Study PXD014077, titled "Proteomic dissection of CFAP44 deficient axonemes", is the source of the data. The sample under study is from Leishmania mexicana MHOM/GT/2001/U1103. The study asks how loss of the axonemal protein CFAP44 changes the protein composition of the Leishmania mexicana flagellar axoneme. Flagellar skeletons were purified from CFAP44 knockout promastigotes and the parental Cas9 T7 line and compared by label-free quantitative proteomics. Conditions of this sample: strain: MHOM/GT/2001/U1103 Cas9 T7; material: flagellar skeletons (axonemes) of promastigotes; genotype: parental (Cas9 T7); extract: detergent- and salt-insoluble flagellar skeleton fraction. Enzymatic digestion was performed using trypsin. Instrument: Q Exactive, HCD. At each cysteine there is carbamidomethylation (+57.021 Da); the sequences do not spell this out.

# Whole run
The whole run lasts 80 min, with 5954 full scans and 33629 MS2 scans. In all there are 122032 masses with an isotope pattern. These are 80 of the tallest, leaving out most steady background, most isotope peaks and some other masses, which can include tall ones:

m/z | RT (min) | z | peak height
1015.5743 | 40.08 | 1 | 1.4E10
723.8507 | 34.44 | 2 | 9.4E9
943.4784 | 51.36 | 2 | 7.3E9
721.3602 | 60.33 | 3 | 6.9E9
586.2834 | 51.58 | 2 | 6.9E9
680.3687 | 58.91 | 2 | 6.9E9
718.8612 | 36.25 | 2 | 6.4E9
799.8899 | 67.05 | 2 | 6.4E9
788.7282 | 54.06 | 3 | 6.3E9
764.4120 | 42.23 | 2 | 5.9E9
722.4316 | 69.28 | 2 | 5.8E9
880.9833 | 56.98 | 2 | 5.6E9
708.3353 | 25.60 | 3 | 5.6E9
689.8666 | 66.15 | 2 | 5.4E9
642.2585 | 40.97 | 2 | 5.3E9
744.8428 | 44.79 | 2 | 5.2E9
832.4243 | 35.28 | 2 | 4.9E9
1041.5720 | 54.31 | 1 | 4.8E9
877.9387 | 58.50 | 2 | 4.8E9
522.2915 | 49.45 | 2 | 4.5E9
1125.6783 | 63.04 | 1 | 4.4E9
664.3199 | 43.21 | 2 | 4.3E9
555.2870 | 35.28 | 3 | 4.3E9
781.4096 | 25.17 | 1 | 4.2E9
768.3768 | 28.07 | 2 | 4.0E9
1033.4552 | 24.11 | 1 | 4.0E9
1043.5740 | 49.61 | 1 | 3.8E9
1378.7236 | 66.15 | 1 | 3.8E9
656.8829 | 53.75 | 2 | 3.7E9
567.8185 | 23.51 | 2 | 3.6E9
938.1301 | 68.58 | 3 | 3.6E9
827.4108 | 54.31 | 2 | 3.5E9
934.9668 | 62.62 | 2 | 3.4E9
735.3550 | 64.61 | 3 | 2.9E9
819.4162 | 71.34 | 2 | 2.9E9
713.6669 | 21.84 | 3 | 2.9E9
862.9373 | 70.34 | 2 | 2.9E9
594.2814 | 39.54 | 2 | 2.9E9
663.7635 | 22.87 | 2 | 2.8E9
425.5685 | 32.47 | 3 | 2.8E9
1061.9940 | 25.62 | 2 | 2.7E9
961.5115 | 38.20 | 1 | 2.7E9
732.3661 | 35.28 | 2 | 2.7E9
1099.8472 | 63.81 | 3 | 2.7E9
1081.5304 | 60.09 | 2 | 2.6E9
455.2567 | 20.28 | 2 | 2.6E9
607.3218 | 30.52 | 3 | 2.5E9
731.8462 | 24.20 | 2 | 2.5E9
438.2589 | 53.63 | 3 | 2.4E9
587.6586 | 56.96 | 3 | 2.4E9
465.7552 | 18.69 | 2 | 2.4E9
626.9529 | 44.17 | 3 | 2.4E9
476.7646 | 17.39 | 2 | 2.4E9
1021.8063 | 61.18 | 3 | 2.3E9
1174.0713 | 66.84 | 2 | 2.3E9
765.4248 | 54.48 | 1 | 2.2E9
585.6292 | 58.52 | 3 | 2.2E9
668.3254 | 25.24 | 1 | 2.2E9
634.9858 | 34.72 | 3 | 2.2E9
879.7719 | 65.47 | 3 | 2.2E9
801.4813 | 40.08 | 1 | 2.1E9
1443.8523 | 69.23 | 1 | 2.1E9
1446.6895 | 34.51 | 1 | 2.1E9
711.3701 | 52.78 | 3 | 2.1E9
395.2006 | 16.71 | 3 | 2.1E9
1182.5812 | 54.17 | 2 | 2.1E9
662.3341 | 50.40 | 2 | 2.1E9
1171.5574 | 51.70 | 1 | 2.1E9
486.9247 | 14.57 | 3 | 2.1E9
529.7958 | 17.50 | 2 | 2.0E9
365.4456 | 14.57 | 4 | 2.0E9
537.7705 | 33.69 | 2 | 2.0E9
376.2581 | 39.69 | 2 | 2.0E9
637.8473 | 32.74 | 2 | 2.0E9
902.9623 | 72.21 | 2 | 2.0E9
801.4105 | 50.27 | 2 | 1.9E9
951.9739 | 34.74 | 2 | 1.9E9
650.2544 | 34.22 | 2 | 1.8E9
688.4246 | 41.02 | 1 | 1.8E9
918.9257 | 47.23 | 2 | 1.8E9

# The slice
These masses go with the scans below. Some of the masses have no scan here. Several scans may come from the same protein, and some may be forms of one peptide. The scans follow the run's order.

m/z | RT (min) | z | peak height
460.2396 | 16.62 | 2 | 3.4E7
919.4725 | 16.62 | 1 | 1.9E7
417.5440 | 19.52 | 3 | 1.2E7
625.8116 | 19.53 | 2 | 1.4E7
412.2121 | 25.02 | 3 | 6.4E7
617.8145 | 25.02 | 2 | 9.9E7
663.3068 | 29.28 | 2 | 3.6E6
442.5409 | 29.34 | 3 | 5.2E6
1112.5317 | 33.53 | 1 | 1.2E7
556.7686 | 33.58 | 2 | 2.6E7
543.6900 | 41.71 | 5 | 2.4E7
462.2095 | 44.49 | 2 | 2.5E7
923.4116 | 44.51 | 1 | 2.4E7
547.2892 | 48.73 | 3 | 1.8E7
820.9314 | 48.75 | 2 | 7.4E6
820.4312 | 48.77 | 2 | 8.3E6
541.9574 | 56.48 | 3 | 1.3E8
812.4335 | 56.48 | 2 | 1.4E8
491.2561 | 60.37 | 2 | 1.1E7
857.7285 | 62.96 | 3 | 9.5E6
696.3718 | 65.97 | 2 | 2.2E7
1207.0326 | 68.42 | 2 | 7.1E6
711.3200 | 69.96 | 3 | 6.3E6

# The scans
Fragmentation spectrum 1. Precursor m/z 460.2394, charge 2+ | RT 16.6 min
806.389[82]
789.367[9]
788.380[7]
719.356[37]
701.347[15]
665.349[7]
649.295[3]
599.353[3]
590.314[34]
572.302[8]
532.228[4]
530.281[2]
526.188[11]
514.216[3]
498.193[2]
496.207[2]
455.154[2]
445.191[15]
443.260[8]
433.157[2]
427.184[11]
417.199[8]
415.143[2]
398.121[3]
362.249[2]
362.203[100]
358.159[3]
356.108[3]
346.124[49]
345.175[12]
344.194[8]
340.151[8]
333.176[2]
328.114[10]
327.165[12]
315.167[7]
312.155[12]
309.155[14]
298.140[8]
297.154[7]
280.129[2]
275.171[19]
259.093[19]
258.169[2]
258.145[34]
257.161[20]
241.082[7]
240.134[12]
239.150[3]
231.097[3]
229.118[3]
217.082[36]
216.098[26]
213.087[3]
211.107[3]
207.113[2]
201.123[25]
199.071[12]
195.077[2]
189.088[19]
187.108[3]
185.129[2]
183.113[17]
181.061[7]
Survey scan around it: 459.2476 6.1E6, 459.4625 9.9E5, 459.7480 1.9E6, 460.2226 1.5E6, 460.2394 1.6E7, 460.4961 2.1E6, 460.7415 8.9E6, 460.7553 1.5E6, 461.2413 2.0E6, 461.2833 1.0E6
Assignment: LSEEVSQK
Match confidence: firm
From: Letm1 RBD domain-containing protein (LMXM_21_1555, E9AVE2)
Fragment annotation: 183.113 -> b(2)-H2O, 187.108 -> int. VS, 189.088 -> int. SE-CO, 199.071 -> int. SE-H2O, 201.123 -> b(2), 211.107 -> int. EV-H2O, 216.098 -> int. SQ, 217.082 -> int. SE, 229.118 -> int. EV, 231.097 -> int. EE-CO, 241.082 -> int. EE-H2O, 257.161 -> y(2)-H2O, 258.145 -> y(2)-NH3, 259.093 -> int. EE, 275.171 -> y(2), 297.154 -> int. VSQ-H2O, 312.155 -> b(3)-H2O, 315.167 -> int. VSQ, 328.114 -> int. SEE-H2O, 340.151 -> int. EEV-H2O, 344.194 -> y(3)-H2O, 345.175 -> y(3)-NH3, 346.124 -> int. SEE, 358.159 -> int. EEV, 362.203 -> y(3), 443.260 -> y(4)-H2O, 445.191 -> int. SEEV, 572.302 -> y(5)-H2O, 590.314 -> y(5), 701.347 -> y(6)-H2O, 719.356 -> y(6), 788.380 -> y(7)-H2O, 789.367 -> y(7)-NH3, 806.389 -> y(7)

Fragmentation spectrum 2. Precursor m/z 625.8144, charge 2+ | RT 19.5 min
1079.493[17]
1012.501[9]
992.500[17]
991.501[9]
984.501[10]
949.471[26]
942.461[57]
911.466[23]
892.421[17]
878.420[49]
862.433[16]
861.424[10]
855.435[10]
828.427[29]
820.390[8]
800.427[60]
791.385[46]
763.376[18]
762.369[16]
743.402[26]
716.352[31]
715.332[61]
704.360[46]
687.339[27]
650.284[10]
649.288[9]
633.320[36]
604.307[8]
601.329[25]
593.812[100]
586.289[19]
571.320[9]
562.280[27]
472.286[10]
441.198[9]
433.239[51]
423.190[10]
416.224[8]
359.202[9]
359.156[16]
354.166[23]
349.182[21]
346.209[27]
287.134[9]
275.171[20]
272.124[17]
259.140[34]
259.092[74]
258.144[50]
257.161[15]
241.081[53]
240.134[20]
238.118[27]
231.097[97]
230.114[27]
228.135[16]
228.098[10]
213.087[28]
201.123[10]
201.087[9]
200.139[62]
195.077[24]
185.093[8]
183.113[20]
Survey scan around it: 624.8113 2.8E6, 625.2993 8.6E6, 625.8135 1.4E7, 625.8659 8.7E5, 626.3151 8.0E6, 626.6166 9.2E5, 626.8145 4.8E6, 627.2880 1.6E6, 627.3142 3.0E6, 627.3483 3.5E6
Assignment: NLSRDEIM[+15.9949]TR
Match confidence: good
From: Letm1 RBD domain-containing protein (LMXM_21_1555, E9AVE2)
Fragment annotation: 200.139 -> a(2), 228.135 -> b(2), 259.140 -> y(2)-NH3, 359.202 -> y(3)-CH4SO, 472.286 -> y(4)-CH4SO, 586.289 -> b(5), 593.812 -> precursor-CH4SO++, 601.329 -> y(5)-CH4SO, 687.339 -> a(6), 715.332 -> b(6), 800.427 -> a(7), 828.427 -> b(7), 1012.501 -> b(9)-CH4SO

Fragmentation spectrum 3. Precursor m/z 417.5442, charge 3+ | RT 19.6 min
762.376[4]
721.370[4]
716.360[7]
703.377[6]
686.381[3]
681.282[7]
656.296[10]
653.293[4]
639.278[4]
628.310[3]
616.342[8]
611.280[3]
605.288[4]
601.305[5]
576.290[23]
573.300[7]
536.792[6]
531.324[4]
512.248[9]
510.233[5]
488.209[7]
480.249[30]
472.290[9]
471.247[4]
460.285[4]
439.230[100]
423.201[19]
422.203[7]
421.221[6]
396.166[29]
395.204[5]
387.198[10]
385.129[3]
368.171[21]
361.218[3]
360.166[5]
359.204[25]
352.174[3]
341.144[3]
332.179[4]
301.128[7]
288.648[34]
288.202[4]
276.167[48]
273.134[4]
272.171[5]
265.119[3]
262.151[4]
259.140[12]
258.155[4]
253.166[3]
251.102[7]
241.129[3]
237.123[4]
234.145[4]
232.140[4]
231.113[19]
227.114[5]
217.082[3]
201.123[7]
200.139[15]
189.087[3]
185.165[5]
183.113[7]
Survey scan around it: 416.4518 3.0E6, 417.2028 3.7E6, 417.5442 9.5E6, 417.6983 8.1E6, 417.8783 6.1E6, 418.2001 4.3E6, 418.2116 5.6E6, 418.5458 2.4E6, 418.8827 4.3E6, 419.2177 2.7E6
Assignment: NLSRDEIM[+15.9949]TR
Match confidence: good
From: Letm1 RBD domain-containing protein (LMXM_21_1555, E9AVE2)
Fragment annotation: 200.139 -> a(2), 258.155 -> y(2)-H2O, 259.140 -> y(2)-NH3, 276.167 -> y(2), 359.204 -> y(3)-CH4SO, 423.201 -> y(3), 472.290 -> y(4)-CH4SO, 480.249 -> y(8)-CH4SO++, 512.248 -> y(8)++, 716.360 -> y(6)-CH4SO

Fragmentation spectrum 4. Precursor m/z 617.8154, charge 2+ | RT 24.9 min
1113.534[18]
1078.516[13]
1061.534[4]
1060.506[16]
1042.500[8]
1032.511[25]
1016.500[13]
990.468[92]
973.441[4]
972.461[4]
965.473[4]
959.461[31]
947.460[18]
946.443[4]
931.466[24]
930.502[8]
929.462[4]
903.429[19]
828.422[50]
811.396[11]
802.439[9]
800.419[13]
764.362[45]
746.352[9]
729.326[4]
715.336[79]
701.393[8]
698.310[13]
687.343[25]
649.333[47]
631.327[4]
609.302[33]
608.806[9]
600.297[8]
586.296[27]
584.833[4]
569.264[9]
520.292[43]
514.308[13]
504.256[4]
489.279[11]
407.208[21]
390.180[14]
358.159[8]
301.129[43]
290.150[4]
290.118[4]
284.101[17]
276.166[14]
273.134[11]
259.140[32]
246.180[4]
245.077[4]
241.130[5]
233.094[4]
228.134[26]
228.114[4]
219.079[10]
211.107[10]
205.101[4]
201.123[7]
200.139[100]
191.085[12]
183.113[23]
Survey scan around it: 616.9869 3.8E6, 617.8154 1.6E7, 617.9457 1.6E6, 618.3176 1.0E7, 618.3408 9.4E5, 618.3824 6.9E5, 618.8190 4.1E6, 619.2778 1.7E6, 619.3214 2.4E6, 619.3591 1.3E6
Compared with scan 3, this peptide measures about 15.99 Da lighter. Shared peaks include that scan's y(2). Moved by the same mass, divided by the ion's charge: scan 3's y(3) to 407.208, y(8)++ to 504.256.
Assignment: NLSRDEIMTR
Match confidence: firm
From: Letm1 RBD domain-containing protein (LMXM_21_1555, E9AVE2)
Fragment annotation: 183.113 -> int. LS-H2O, 200.139 -> a(2), 201.123 -> int. LS, 205.101 -> int. MT-CO, 211.107 -> b(2)-NH3, 228.134 -> b(2), 233.094 -> int. MT, 245.077 -> int. DE, 259.140 -> y(2)-NH3, 276.166 -> y(2), 358.159 -> int. DEI, 390.180 -> y(3)-NH3, 407.208 -> y(3), 504.256 -> y(8)++, 520.292 -> y(4), 569.264 -> b(5)-NH3, 586.296 -> b(5), 608.806 -> precursor-H2O++, 609.302 -> precursor-NH3++, 631.327 -> y(5)-H2O, 649.333 -> y(5), 687.343 -> a(6), 698.310 -> b(6)-NH3, 715.336 -> b(6), 746.352 -> y(6)-H2O, 764.362 -> y(6), 811.396 -> b(7)-NH3, 828.422 -> b(7), 903.429 -> y(7)-NH3, 931.466 -> a(8), 959.461 -> b(8), 990.468 -> y(8)-NH3, 1032.511 -> a(9), 1042.500 -> b(9)-H2O, 1060.506 -> b(9)

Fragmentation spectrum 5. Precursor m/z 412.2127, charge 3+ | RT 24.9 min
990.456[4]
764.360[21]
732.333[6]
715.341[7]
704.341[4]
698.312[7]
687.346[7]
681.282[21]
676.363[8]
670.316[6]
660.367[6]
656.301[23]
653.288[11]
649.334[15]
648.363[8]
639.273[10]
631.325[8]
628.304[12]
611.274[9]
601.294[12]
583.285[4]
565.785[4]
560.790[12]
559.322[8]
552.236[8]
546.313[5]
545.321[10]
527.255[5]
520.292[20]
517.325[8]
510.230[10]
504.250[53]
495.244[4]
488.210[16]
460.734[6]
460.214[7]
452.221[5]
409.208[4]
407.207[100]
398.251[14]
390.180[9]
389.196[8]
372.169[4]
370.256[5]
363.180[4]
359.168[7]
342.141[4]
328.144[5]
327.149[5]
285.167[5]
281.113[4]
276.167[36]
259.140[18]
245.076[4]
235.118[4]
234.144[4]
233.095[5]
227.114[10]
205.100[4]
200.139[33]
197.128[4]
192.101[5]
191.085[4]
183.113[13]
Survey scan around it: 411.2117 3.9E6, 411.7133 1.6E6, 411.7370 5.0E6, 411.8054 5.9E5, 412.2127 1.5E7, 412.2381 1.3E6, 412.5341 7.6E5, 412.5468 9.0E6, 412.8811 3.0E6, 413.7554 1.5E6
Same neutral mass as scan 4, at another charge and at about the same time. Recurring here: that scan's b(6), y(2), y(3), y(4), y(5), y(6) and y(8)++.
Assignment: NLSRDEIMTR
Match confidence: firm
From: Letm1 RBD domain-containing protein (LMXM_21_1555, E9AVE2)
Fragment annotation: 200.139 -> a(2), 205.100 -> int. MT-CO, 233.095 -> int. MT, 245.076 -> int. DE, 259.140 -> y(2)-NH3, 276.167 -> y(2), 359.168 -> int. SRD, 389.196 -> y(3)-H2O, 390.180 -> y(3)-NH3, 407.207 -> y(3), 452.221 -> y(7)-NH3++, 460.734 -> y(7)++, 488.210 -> int. SRDE, 495.244 -> y(8)-H2O++, 504.250 -> y(8)++, 520.292 -> y(4), 560.790 -> y(9)++, 631.325 -> y(5)-H2O, 649.334 -> y(5), 687.346 -> a(6), 698.312 -> b(6)-NH3, 715.341 -> b(6), 764.360 -> y(6)

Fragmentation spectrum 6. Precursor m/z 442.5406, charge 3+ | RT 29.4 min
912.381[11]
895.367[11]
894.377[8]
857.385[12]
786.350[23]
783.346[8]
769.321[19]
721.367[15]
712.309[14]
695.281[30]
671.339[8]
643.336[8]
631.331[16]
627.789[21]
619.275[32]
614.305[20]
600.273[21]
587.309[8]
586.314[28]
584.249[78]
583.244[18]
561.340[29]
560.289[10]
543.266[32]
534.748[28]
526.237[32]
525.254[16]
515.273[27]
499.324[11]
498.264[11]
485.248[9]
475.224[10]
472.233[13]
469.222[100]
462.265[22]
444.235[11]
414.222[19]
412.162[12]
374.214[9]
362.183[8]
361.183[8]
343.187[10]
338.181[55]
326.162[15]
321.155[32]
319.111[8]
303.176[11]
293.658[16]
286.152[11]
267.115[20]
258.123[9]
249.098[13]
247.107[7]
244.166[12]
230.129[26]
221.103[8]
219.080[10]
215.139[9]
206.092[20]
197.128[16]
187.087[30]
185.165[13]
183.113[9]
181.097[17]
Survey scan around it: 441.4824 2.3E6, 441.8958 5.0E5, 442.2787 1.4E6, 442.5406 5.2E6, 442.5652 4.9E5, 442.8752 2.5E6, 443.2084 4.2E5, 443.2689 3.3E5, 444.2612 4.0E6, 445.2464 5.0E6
Assignment: AWREAQDMYR
Match confidence: firm
From: Letm1 RBD domain-containing protein (LMXM_21_1555, E9AVE2)
Fragment annotation: 230.129 -> a(2), 258.123 -> b(2), 286.152 -> int. RE, 321.155 -> y(2)-NH3, 338.181 -> y(2), 343.187 -> int. WR, 414.222 -> b(3), 469.222 -> y(3), 472.233 -> int. WRE, 485.248 -> int. REAQ, 515.273 -> a(4), 525.254 -> b(4)-H2O, 526.237 -> b(4)-NH3, 534.748 -> y(8)++, 543.266 -> b(4), 584.249 -> y(4), 614.305 -> b(5), 619.275 -> y(9)-NH3++, 627.789 -> y(9)++, 695.281 -> y(5)-NH3, 712.309 -> y(5), 783.346 -> y(6), 857.385 -> b(7), 894.377 -> y(7)-H2O, 895.367 -> y(7)-NH3, 912.381 -> y(7)

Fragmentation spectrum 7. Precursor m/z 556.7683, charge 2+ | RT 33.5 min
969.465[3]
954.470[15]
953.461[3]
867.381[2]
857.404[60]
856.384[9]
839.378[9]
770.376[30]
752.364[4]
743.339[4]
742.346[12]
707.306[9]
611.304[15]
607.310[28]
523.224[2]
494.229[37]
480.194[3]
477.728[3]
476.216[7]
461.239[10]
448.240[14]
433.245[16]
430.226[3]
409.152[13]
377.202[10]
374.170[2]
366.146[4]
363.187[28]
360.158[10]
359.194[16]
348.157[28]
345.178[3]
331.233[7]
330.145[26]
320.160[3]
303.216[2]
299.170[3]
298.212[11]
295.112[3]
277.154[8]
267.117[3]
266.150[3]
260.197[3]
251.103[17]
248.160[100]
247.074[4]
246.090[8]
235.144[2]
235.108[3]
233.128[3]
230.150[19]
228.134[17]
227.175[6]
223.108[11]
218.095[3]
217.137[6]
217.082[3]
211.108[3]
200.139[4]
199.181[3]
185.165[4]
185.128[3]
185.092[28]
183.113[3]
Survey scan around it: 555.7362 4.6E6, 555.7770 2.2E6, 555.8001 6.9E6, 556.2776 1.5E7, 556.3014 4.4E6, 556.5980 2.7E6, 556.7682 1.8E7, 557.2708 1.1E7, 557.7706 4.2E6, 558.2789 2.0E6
Assignment: SAPSYIMDTK
Match confidence: firm
From: Letm1 RBD domain-containing protein (LMXM_21_1555, E9AVE2)
Fragment annotation: 185.092 -> int. PS, 217.082 -> int. DT, 223.108 -> int. SY-CO, 228.134 -> a(3), 230.150 -> y(2)-H2O, 247.074 -> int. MD, 248.160 -> y(2), 251.103 -> int. SY, 277.154 -> int. YI, 330.145 -> int. PSY-H2O, 345.178 -> y(3)-H2O, 348.157 -> int. PSY, 360.158 -> int. IMD, 363.187 -> y(3), 461.239 -> int. PSYI, 476.216 -> y(4)-H2O, 477.728 -> y(8)++, 494.229 -> y(4), 523.224 -> int. YIMD, 607.310 -> y(5), 707.306 -> int. PSYIMD, 752.364 -> y(6)-H2O, 770.376 -> y(6), 857.404 -> y(7), 954.470 -> y(8)
Looks chimeric with: AALNMYAETK [z=2] - 377.202 -> y(3), 448.240 -> y(4), 611.304 -> y(5), 742.346 -> y(6), 856.384 -> y(7), 969.465 -> y(8)

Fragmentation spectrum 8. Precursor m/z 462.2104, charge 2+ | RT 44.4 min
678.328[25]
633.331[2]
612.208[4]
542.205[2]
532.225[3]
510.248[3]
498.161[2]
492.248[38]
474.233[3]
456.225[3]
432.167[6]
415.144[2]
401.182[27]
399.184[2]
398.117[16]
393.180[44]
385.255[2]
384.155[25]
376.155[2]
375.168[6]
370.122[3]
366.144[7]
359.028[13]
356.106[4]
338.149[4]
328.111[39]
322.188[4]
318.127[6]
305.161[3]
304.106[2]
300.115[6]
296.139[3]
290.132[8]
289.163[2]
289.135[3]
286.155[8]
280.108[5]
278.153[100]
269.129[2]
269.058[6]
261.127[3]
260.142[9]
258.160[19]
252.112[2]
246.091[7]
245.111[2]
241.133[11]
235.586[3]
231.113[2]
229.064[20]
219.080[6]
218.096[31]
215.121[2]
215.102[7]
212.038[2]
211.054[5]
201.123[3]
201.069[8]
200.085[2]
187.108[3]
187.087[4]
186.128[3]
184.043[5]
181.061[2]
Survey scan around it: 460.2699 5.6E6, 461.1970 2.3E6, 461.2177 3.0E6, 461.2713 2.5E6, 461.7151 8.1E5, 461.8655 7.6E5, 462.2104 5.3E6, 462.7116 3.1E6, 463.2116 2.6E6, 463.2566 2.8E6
Assignment: NMWVDMK
Match confidence: firm
From: Letm1 RBD domain-containing protein (LMXM_21_1555, E9AVE2)
Fragment annotation: 187.108 -> int. VD-CO, 215.102 -> int. VD, 218.096 -> a(2), 229.064 -> b(2)-NH3, 246.091 -> b(2), 258.160 -> int. WV-CO, 260.142 -> y(2)-H2O, 261.127 -> y(2)-NH3, 278.153 -> y(2), 286.155 -> int. WV, 290.132 -> int. MW-CO, 318.127 -> int. MW, 375.168 -> y(3)-H2O, 376.155 -> y(3)-NH3, 393.180 -> y(3), 401.182 -> int. WVD, 415.144 -> b(3)-NH3, 432.167 -> b(3), 474.233 -> y(4)-H2O, 492.248 -> y(4), 532.225 -> int. MWVD, 678.328 -> y(5)

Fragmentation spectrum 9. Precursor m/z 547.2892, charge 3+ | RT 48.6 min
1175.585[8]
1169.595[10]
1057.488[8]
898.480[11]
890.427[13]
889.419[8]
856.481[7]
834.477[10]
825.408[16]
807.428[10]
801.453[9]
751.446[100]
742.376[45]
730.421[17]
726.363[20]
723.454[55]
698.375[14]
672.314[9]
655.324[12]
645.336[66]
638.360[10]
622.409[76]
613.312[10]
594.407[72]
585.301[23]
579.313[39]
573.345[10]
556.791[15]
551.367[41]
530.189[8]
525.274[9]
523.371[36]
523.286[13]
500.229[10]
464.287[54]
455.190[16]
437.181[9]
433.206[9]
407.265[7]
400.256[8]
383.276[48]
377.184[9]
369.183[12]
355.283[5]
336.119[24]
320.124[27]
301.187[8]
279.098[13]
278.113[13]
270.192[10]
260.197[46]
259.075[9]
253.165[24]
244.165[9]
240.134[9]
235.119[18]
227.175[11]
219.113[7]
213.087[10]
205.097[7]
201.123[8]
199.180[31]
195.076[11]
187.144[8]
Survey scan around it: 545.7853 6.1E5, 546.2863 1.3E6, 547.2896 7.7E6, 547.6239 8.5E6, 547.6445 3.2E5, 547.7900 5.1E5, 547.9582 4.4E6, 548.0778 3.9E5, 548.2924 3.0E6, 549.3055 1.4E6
Assignment: LLRPAAEM[+15.9949]YDGFLK
Match confidence: firm
From: Letm1 RBD domain-containing protein (LMXM_21_1555, E9AVE2)
Fragment annotation: 199.180 -> a(2), 205.097 -> int. GF, 227.175 -> b(2), 240.134 -> int. PAA, 260.197 -> y(2), 270.192 -> int. LR, 279.098 -> int. YD, 320.124 -> int. DGF, 336.119 -> int. YDG, 355.283 -> a(3), 383.276 -> b(3), 407.265 -> y(3), 433.206 -> int. DGFL, 464.287 -> y(4), 523.371 -> a(5), 551.367 -> b(5), 579.313 -> y(5), 594.407 -> a(6), 622.409 -> b(6), 723.454 -> a(7), 742.376 -> y(6), 751.446 -> b(7), 834.477 -> b(8)-CH4SO, 889.419 -> y(7), 898.480 -> b(8), 1169.595 -> b(11)-CH4SO

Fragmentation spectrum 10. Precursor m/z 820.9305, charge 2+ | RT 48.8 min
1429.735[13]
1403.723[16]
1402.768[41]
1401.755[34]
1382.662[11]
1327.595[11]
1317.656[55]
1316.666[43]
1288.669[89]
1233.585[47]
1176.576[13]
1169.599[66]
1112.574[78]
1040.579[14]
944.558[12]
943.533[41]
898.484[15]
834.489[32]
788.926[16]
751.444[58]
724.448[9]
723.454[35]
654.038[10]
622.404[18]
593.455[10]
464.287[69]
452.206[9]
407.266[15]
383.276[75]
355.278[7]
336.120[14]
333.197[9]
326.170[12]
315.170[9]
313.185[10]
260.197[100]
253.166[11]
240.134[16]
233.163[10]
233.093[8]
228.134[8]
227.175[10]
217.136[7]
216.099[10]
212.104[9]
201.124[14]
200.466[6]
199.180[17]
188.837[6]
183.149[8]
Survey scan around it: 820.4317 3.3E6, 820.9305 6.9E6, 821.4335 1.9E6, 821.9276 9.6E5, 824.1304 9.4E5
Assignment: LLRPAAEM[+15.9949]YDGFLK picked at isotope +1
Match confidence: firm
From: Letm1 RBD domain-containing protein (LMXM_21_1555, E9AVE2)
Fragment annotation: 199.180 -> a(2), 227.175 -> b(2), 240.134 -> int. PAA, 260.197 -> y(2), 336.120 -> int. YDG, 355.278 -> a(3), 383.276 -> b(3), 407.266 -> y(3), 464.287 -> y(4), 622.404 -> b(6), 723.454 -> a(7), 751.444 -> b(7), 834.489 -> b(8)-CH4SO, 898.484 -> b(8), 1112.574 -> b(10)-CH4SO, 1169.599 -> b(11)-CH4SO, 1176.576 -> b(10), 1233.585 -> b(11), 1316.666 -> b(12)-CH4SO

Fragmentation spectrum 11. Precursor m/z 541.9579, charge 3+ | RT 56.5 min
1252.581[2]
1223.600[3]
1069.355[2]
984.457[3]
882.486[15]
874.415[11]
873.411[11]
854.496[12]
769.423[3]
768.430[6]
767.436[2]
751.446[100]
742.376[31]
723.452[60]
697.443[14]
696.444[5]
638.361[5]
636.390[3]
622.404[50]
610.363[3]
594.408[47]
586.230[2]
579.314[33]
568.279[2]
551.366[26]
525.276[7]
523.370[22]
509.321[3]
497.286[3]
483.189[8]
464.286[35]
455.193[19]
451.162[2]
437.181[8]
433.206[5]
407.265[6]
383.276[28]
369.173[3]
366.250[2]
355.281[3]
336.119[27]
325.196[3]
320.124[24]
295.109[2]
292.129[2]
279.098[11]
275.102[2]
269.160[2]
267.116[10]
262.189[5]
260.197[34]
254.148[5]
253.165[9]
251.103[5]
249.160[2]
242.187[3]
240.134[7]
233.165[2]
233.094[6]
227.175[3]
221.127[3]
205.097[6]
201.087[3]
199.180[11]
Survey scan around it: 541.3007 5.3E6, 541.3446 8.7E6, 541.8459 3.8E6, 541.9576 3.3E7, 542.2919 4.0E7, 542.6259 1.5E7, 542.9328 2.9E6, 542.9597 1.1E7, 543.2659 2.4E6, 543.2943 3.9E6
Against scan 9, this peptide measures about 15.99 Da lighter. Recurring here: scan 9's b(5), b(6), b(7), y(2), y(3), y(4), y(5) and y(6). Shifted by that mass: that scan's b(8) to 882.486, y(7) to 873.411.
Assignment: LLRPAAEMYDGFLK
Match confidence: firm
From: Letm1 RBD domain-containing protein (LMXM_21_1555, E9AVE2)
Fragment annotation: 199.180 -> a(2), 201.087 -> int. AE, 205.097 -> int. GF, 227.175 -> b(2), 240.134 -> int. PAA, 242.187 -> y(2)-H2O, 251.103 -> int. YD-CO, 260.197 -> y(2), 267.116 -> int. MY-CO, 279.098 -> int. YD, 295.109 -> int. MY, 320.124 -> int. DGF, 325.196 -> int. RPA, 336.119 -> int. YDG, 355.281 -> a(3), 366.250 -> b(3)-NH3, 383.276 -> b(3), 407.265 -> y(3), 433.206 -> int. DGFL, 464.286 -> y(4), 483.189 -> int. YDGF, 523.370 -> a(5), 551.366 -> b(5), 579.314 -> y(5), 594.408 -> a(6), 622.404 -> b(6), 723.452 -> a(7), 742.376 -> y(6), 751.446 -> b(7), 854.496 -> a(8), 873.411 -> y(7), 874.415 -> y(7) iso1, 882.486 -> b(8), 984.457 -> y(8)-H2O

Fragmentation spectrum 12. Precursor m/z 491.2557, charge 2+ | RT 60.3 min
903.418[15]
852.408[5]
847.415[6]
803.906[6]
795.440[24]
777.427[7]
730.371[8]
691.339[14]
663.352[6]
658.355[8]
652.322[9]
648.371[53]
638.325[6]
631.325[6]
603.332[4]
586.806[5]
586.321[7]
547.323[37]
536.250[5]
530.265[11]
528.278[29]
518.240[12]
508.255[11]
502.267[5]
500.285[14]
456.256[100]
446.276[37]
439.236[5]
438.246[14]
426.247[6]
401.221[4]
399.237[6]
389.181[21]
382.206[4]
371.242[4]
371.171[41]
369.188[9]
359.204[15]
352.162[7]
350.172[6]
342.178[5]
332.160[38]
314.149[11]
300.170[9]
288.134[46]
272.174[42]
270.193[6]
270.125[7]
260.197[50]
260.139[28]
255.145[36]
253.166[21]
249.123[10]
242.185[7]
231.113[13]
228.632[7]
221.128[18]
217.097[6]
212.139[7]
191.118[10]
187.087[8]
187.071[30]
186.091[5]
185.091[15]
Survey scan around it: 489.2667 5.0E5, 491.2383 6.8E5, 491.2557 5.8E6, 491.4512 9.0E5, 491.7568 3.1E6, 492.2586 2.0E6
Assignment: DAFTTWLK
Match confidence: firm
From: Letm1 RBD domain-containing protein (LMXM_21_1555, E9AVE2)
Fragment annotation: 187.071 -> b(2), 242.185 -> y(2)-H2O, 260.197 -> y(2), 332.160 -> int. FTT-H2O, 350.172 -> int. FTT, 371.171 -> int. TTW-H2O, 389.181 -> int. TTW, 401.221 -> int. TWL, 446.276 -> y(3), 502.267 -> int. TTWL, 536.250 -> int. FTTW, 547.323 -> y(4), 648.371 -> y(5), 777.427 -> y(6)-H2O, 795.440 -> y(6)

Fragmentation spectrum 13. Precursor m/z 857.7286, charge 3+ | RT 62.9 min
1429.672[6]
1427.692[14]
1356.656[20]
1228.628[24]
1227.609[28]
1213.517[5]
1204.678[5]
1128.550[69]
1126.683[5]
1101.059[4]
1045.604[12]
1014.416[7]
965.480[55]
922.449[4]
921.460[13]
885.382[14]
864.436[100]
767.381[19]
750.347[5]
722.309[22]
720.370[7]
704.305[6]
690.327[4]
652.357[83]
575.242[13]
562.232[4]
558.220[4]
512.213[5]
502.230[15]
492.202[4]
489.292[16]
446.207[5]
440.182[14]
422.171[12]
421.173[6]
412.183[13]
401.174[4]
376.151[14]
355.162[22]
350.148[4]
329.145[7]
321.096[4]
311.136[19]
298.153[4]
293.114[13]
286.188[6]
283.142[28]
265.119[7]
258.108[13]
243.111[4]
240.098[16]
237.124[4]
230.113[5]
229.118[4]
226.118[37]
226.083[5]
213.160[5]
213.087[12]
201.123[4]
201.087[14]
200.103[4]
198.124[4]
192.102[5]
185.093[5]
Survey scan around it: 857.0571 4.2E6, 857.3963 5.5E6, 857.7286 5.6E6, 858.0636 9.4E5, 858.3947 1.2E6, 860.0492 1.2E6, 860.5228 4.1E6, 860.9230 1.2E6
Assignment: YGPQEFYEQAEVYTPDYWKR picked at isotope +2
Match confidence: firm
From: Letm1 RBD domain-containing protein (LMXM_21_1555, E9AVE2)
Fragment annotation: 185.093 -> int. PD-CO, 198.124 -> int. PQ-CO, 200.103 -> int. QA, 201.087 -> int. AE, 201.123 -> int. EV-CO, 213.087 -> int. PD, 226.118 -> int. PQ, 229.118 -> int. EV, 230.113 -> int. QE-CO, 237.124 -> int. YT-CO, 240.098 -> int. QE-H2O, 258.108 -> int. QE, 265.119 -> int. YT, 283.142 -> int. GPQ, 286.188 -> y(2)-NH3, 293.114 -> int. YE, 311.136 -> int. FY, 329.145 -> int. EQA, 350.148 -> int. YW, 355.162 -> int. PQE, 376.151 -> int. PDY, 412.183 -> int. GPQE, 421.173 -> int. YEQ, 422.171 -> int. EFY-H2O, 440.182 -> int. EFY, 446.207 -> b(4), 489.292 -> y(3), 502.230 -> int. PQEF, 558.220 -> b(5)-NH3, 562.232 -> int. PDYW, 575.242 -> b(5), 652.357 -> y(4), 690.327 -> int. PDYWK, 704.305 -> b(6)-H2O, 722.309 -> b(6), 750.347 -> y(5)-NH3, 767.381 -> y(5), 864.436 -> y(6), 885.382 -> b(7), 965.480 -> y(7), 1014.416 -> b(8), 1128.550 -> y(8), 1213.517 -> b(10), 1227.609 -> y(9), 1356.656 -> y(10), 1427.692 -> y(11)

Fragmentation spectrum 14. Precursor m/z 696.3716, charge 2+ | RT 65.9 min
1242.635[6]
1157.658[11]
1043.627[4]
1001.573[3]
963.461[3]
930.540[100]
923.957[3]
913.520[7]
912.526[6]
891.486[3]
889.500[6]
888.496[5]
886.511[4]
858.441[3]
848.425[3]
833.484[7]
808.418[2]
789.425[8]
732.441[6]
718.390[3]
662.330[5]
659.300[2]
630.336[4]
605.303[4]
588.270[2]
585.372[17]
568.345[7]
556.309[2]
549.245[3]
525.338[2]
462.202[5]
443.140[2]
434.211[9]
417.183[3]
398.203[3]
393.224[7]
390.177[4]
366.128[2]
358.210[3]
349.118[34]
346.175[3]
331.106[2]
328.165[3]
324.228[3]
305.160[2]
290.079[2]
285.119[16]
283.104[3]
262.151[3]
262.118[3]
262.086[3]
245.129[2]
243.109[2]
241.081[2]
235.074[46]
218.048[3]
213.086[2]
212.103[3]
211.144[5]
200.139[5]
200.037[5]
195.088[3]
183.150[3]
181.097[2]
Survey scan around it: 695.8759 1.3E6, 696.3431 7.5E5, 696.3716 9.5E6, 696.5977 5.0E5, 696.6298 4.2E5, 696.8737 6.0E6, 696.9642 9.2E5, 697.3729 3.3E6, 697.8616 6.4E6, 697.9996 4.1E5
Assignment: SM[+15.9949]NLPTFPLLSR
Match confidence: firm
From: Letm1 RBD domain-containing protein (LMXM_21_1555, E9AVE2)
Fragment annotation: 183.150 -> int. LP-CO, 211.144 -> int. LP, 235.074 -> b(2), 245.129 -> int. FP, 262.086 -> int. M[+15.9949]N, 262.151 -> y(2), 285.119 -> b(3)-CH4SO, 324.228 -> int. PLL, 328.165 -> int. PTF-H2O, 331.106 -> b(3)-H2O, 346.175 -> int. PTF, 349.118 -> b(3), 358.210 -> y(3)-NH3, 398.203 -> b(4)-CH4SO, 462.202 -> b(4), 556.309 -> int. PTFPL, 568.345 -> y(5)-NH3, 585.372 -> y(5), 732.441 -> y(6), 833.484 -> y(7), 912.526 -> y(8)-H2O, 913.520 -> y(8)-NH3, 930.540 -> y(8), 1043.627 -> y(9), 1157.658 -> y(10)

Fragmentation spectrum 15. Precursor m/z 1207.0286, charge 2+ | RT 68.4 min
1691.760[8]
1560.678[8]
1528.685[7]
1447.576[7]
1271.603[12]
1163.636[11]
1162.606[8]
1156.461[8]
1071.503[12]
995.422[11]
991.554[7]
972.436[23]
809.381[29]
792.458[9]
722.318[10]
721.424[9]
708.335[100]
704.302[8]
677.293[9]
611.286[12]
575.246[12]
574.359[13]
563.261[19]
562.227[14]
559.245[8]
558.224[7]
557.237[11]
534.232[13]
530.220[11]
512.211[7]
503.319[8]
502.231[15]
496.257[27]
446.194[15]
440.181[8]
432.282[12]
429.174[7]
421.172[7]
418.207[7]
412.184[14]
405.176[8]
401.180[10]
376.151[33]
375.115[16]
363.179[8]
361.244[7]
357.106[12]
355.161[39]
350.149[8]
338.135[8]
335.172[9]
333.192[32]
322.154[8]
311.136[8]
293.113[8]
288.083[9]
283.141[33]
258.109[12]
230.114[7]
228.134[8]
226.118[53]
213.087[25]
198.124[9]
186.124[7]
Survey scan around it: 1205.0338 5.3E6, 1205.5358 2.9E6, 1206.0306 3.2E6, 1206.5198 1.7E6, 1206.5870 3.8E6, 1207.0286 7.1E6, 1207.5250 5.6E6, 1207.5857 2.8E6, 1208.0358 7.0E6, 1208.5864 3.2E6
Assignment: YGPQEFYEQAEVYTPDYWK
Match confidence: good
From: Letm1 RBD domain-containing protein (LMXM_21_1555, E9AVE2)
Fragment annotation: 283.141 -> int. GPQ, 333.192 -> y(2), 355.161 -> int. PQE, 376.151 -> int. PDY, 405.176 -> int. QEF, 412.184 -> int. GPQE, 421.172 -> int. YEQ, 429.174 -> b(4)-NH3, 440.181 -> int. EFY, 496.257 -> y(3), 502.231 -> int. PQEF, 557.237 -> b(5)-H2O, 558.224 -> b(5)-NH3, 562.227 -> int. PDYW, 575.246 -> b(5), 611.286 -> y(4), 704.302 -> b(6)-H2O, 708.335 -> y(5), 722.318 -> b(6), 809.381 -> y(6), 972.436 -> y(7), 1071.503 -> y(8), 1271.603 -> y(10), 1528.685 -> y(12), 1691.760 -> y(13)

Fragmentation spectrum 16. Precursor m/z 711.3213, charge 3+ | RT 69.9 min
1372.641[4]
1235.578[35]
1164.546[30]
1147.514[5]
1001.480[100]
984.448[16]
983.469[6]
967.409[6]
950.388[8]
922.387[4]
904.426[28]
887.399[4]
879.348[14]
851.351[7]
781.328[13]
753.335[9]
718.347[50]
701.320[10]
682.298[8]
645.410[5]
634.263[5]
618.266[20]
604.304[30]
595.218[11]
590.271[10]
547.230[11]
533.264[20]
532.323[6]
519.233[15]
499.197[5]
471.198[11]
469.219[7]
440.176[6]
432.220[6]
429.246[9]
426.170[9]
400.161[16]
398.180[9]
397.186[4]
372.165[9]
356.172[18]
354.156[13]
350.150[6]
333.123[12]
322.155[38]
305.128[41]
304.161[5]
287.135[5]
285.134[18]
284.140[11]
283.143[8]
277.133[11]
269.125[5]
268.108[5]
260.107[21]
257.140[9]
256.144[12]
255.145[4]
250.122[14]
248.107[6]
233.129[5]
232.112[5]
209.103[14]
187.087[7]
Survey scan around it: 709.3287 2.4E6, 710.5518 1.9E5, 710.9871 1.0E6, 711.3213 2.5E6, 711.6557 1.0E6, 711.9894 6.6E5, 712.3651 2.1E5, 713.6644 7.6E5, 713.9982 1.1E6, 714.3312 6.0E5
Assignment: WYFDFHAYPWNATQER picked at isotope +1
Match confidence: firm
From: Letm1 RBD domain-containing protein (LMXM_21_1555, E9AVE2)
Fragment annotation: 209.103 -> int. HA, 256.144 -> int. PW-CO, 257.140 -> int. FH-CO, 284.140 -> int. PW, 285.134 -> int. FH, 287.135 -> y(2)-NH3, 304.161 -> y(2), 322.155 -> a(2), 350.150 -> b(2), 356.172 -> int. FHA, 372.165 -> int. HAY, 398.180 -> int. PWN, 400.161 -> int. DFH, 432.220 -> y(3), 469.219 -> a(3), 471.198 -> int. DFHA, 519.233 -> int. FHAY, 533.264 -> y(4), 547.230 -> int. FDFH, 604.304 -> y(5), 701.320 -> y(6)-NH3, 718.347 -> y(6), 887.399 -> y(7)-NH3, 904.426 -> y(7), 967.409 -> b(7), 983.469 -> y(8)-H2O, 984.448 -> y(8)-NH3, 1001.480 -> y(8), 1147.514 -> y(9)-NH3, 1164.546 -> y(9), 1235.578 -> y(10), 1372.641 -> y(11)

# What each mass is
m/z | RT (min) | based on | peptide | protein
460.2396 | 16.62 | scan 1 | LSEEVSQK | Letm1 RBD domain-containing protein (E9AVE2)
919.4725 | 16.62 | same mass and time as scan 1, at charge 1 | LSEEVSQK | Letm1 RBD domain-containing protein (E9AVE2)
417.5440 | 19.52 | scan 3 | NLSRDEIM[+15.9949]TR | Letm1 RBD domain-containing protein (E9AVE2)
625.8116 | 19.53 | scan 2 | NLSRDEIM[+15.9949]TR | Letm1 RBD domain-containing protein (E9AVE2)
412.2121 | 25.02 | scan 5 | NLSRDEIMTR | Letm1 RBD domain-containing protein (E9AVE2)
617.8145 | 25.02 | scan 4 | NLSRDEIMTR | Letm1 RBD domain-containing protein (E9AVE2)
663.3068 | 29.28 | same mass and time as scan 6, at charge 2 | AWREAQDMYR | Letm1 RBD domain-containing protein (E9AVE2)
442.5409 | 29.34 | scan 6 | AWREAQDMYR | Letm1 RBD domain-containing protein (E9AVE2)
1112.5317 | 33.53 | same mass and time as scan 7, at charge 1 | SAPSYIMDTK | Letm1 RBD domain-containing protein (E9AVE2)
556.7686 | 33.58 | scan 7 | SAPSYIMDTK | Letm1 RBD domain-containing protein (E9AVE2)
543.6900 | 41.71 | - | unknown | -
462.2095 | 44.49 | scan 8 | NMWVDMK | Letm1 RBD domain-containing protein (E9AVE2)
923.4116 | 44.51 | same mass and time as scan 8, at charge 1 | NMWVDMK | Letm1 RBD domain-containing protein (E9AVE2)
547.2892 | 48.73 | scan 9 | LLRPAAEM[+15.9949]YDGFLK | Letm1 RBD domain-containing protein (E9AVE2)
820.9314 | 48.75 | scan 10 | LLRPAAEM[+15.9949]YDGFLK picked at isotope +1 | Letm1 RBD domain-containing protein (E9AVE2)
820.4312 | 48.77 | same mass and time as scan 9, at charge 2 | LLRPAAEM[+15.9949]YDGFLK | Letm1 RBD domain-containing protein (E9AVE2)
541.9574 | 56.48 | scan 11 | LLRPAAEMYDGFLK | Letm1 RBD domain-containing protein (E9AVE2)
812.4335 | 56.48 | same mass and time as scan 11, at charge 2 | LLRPAAEMYDGFLK | Letm1 RBD domain-containing protein (E9AVE2)
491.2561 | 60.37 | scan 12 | DAFTTWLK | Letm1 RBD domain-containing protein (E9AVE2)
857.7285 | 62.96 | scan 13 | YGPQEFYEQAEVYTPDYWKR picked at isotope +2 | Letm1 RBD domain-containing protein (E9AVE2)
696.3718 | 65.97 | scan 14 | SM[+15.9949]NLPTFPLLSR | Letm1 RBD domain-containing protein (E9AVE2)
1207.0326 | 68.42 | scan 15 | YGPQEFYEQAEVYTPDYWK | Letm1 RBD domain-containing protein (E9AVE2)
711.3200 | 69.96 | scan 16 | WYFDFHAYPWNATQER picked at isotope +1 | Letm1 RBD domain-containing protein (E9AVE2)

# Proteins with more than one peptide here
- Scans 1, 2, 3, 4, 5, 6, 7, 8, 9, 10, 11, 12, 13, 14, 15 and 16: 11 peptides of Letm1 RBD domain-containing protein (LMXM_21_1555, E9AVE2). These scans cover residues 28-35, 43-62, 69-83, 139-148, 151-176, 193-206, 221-232 and 282-291 of its 395 residues.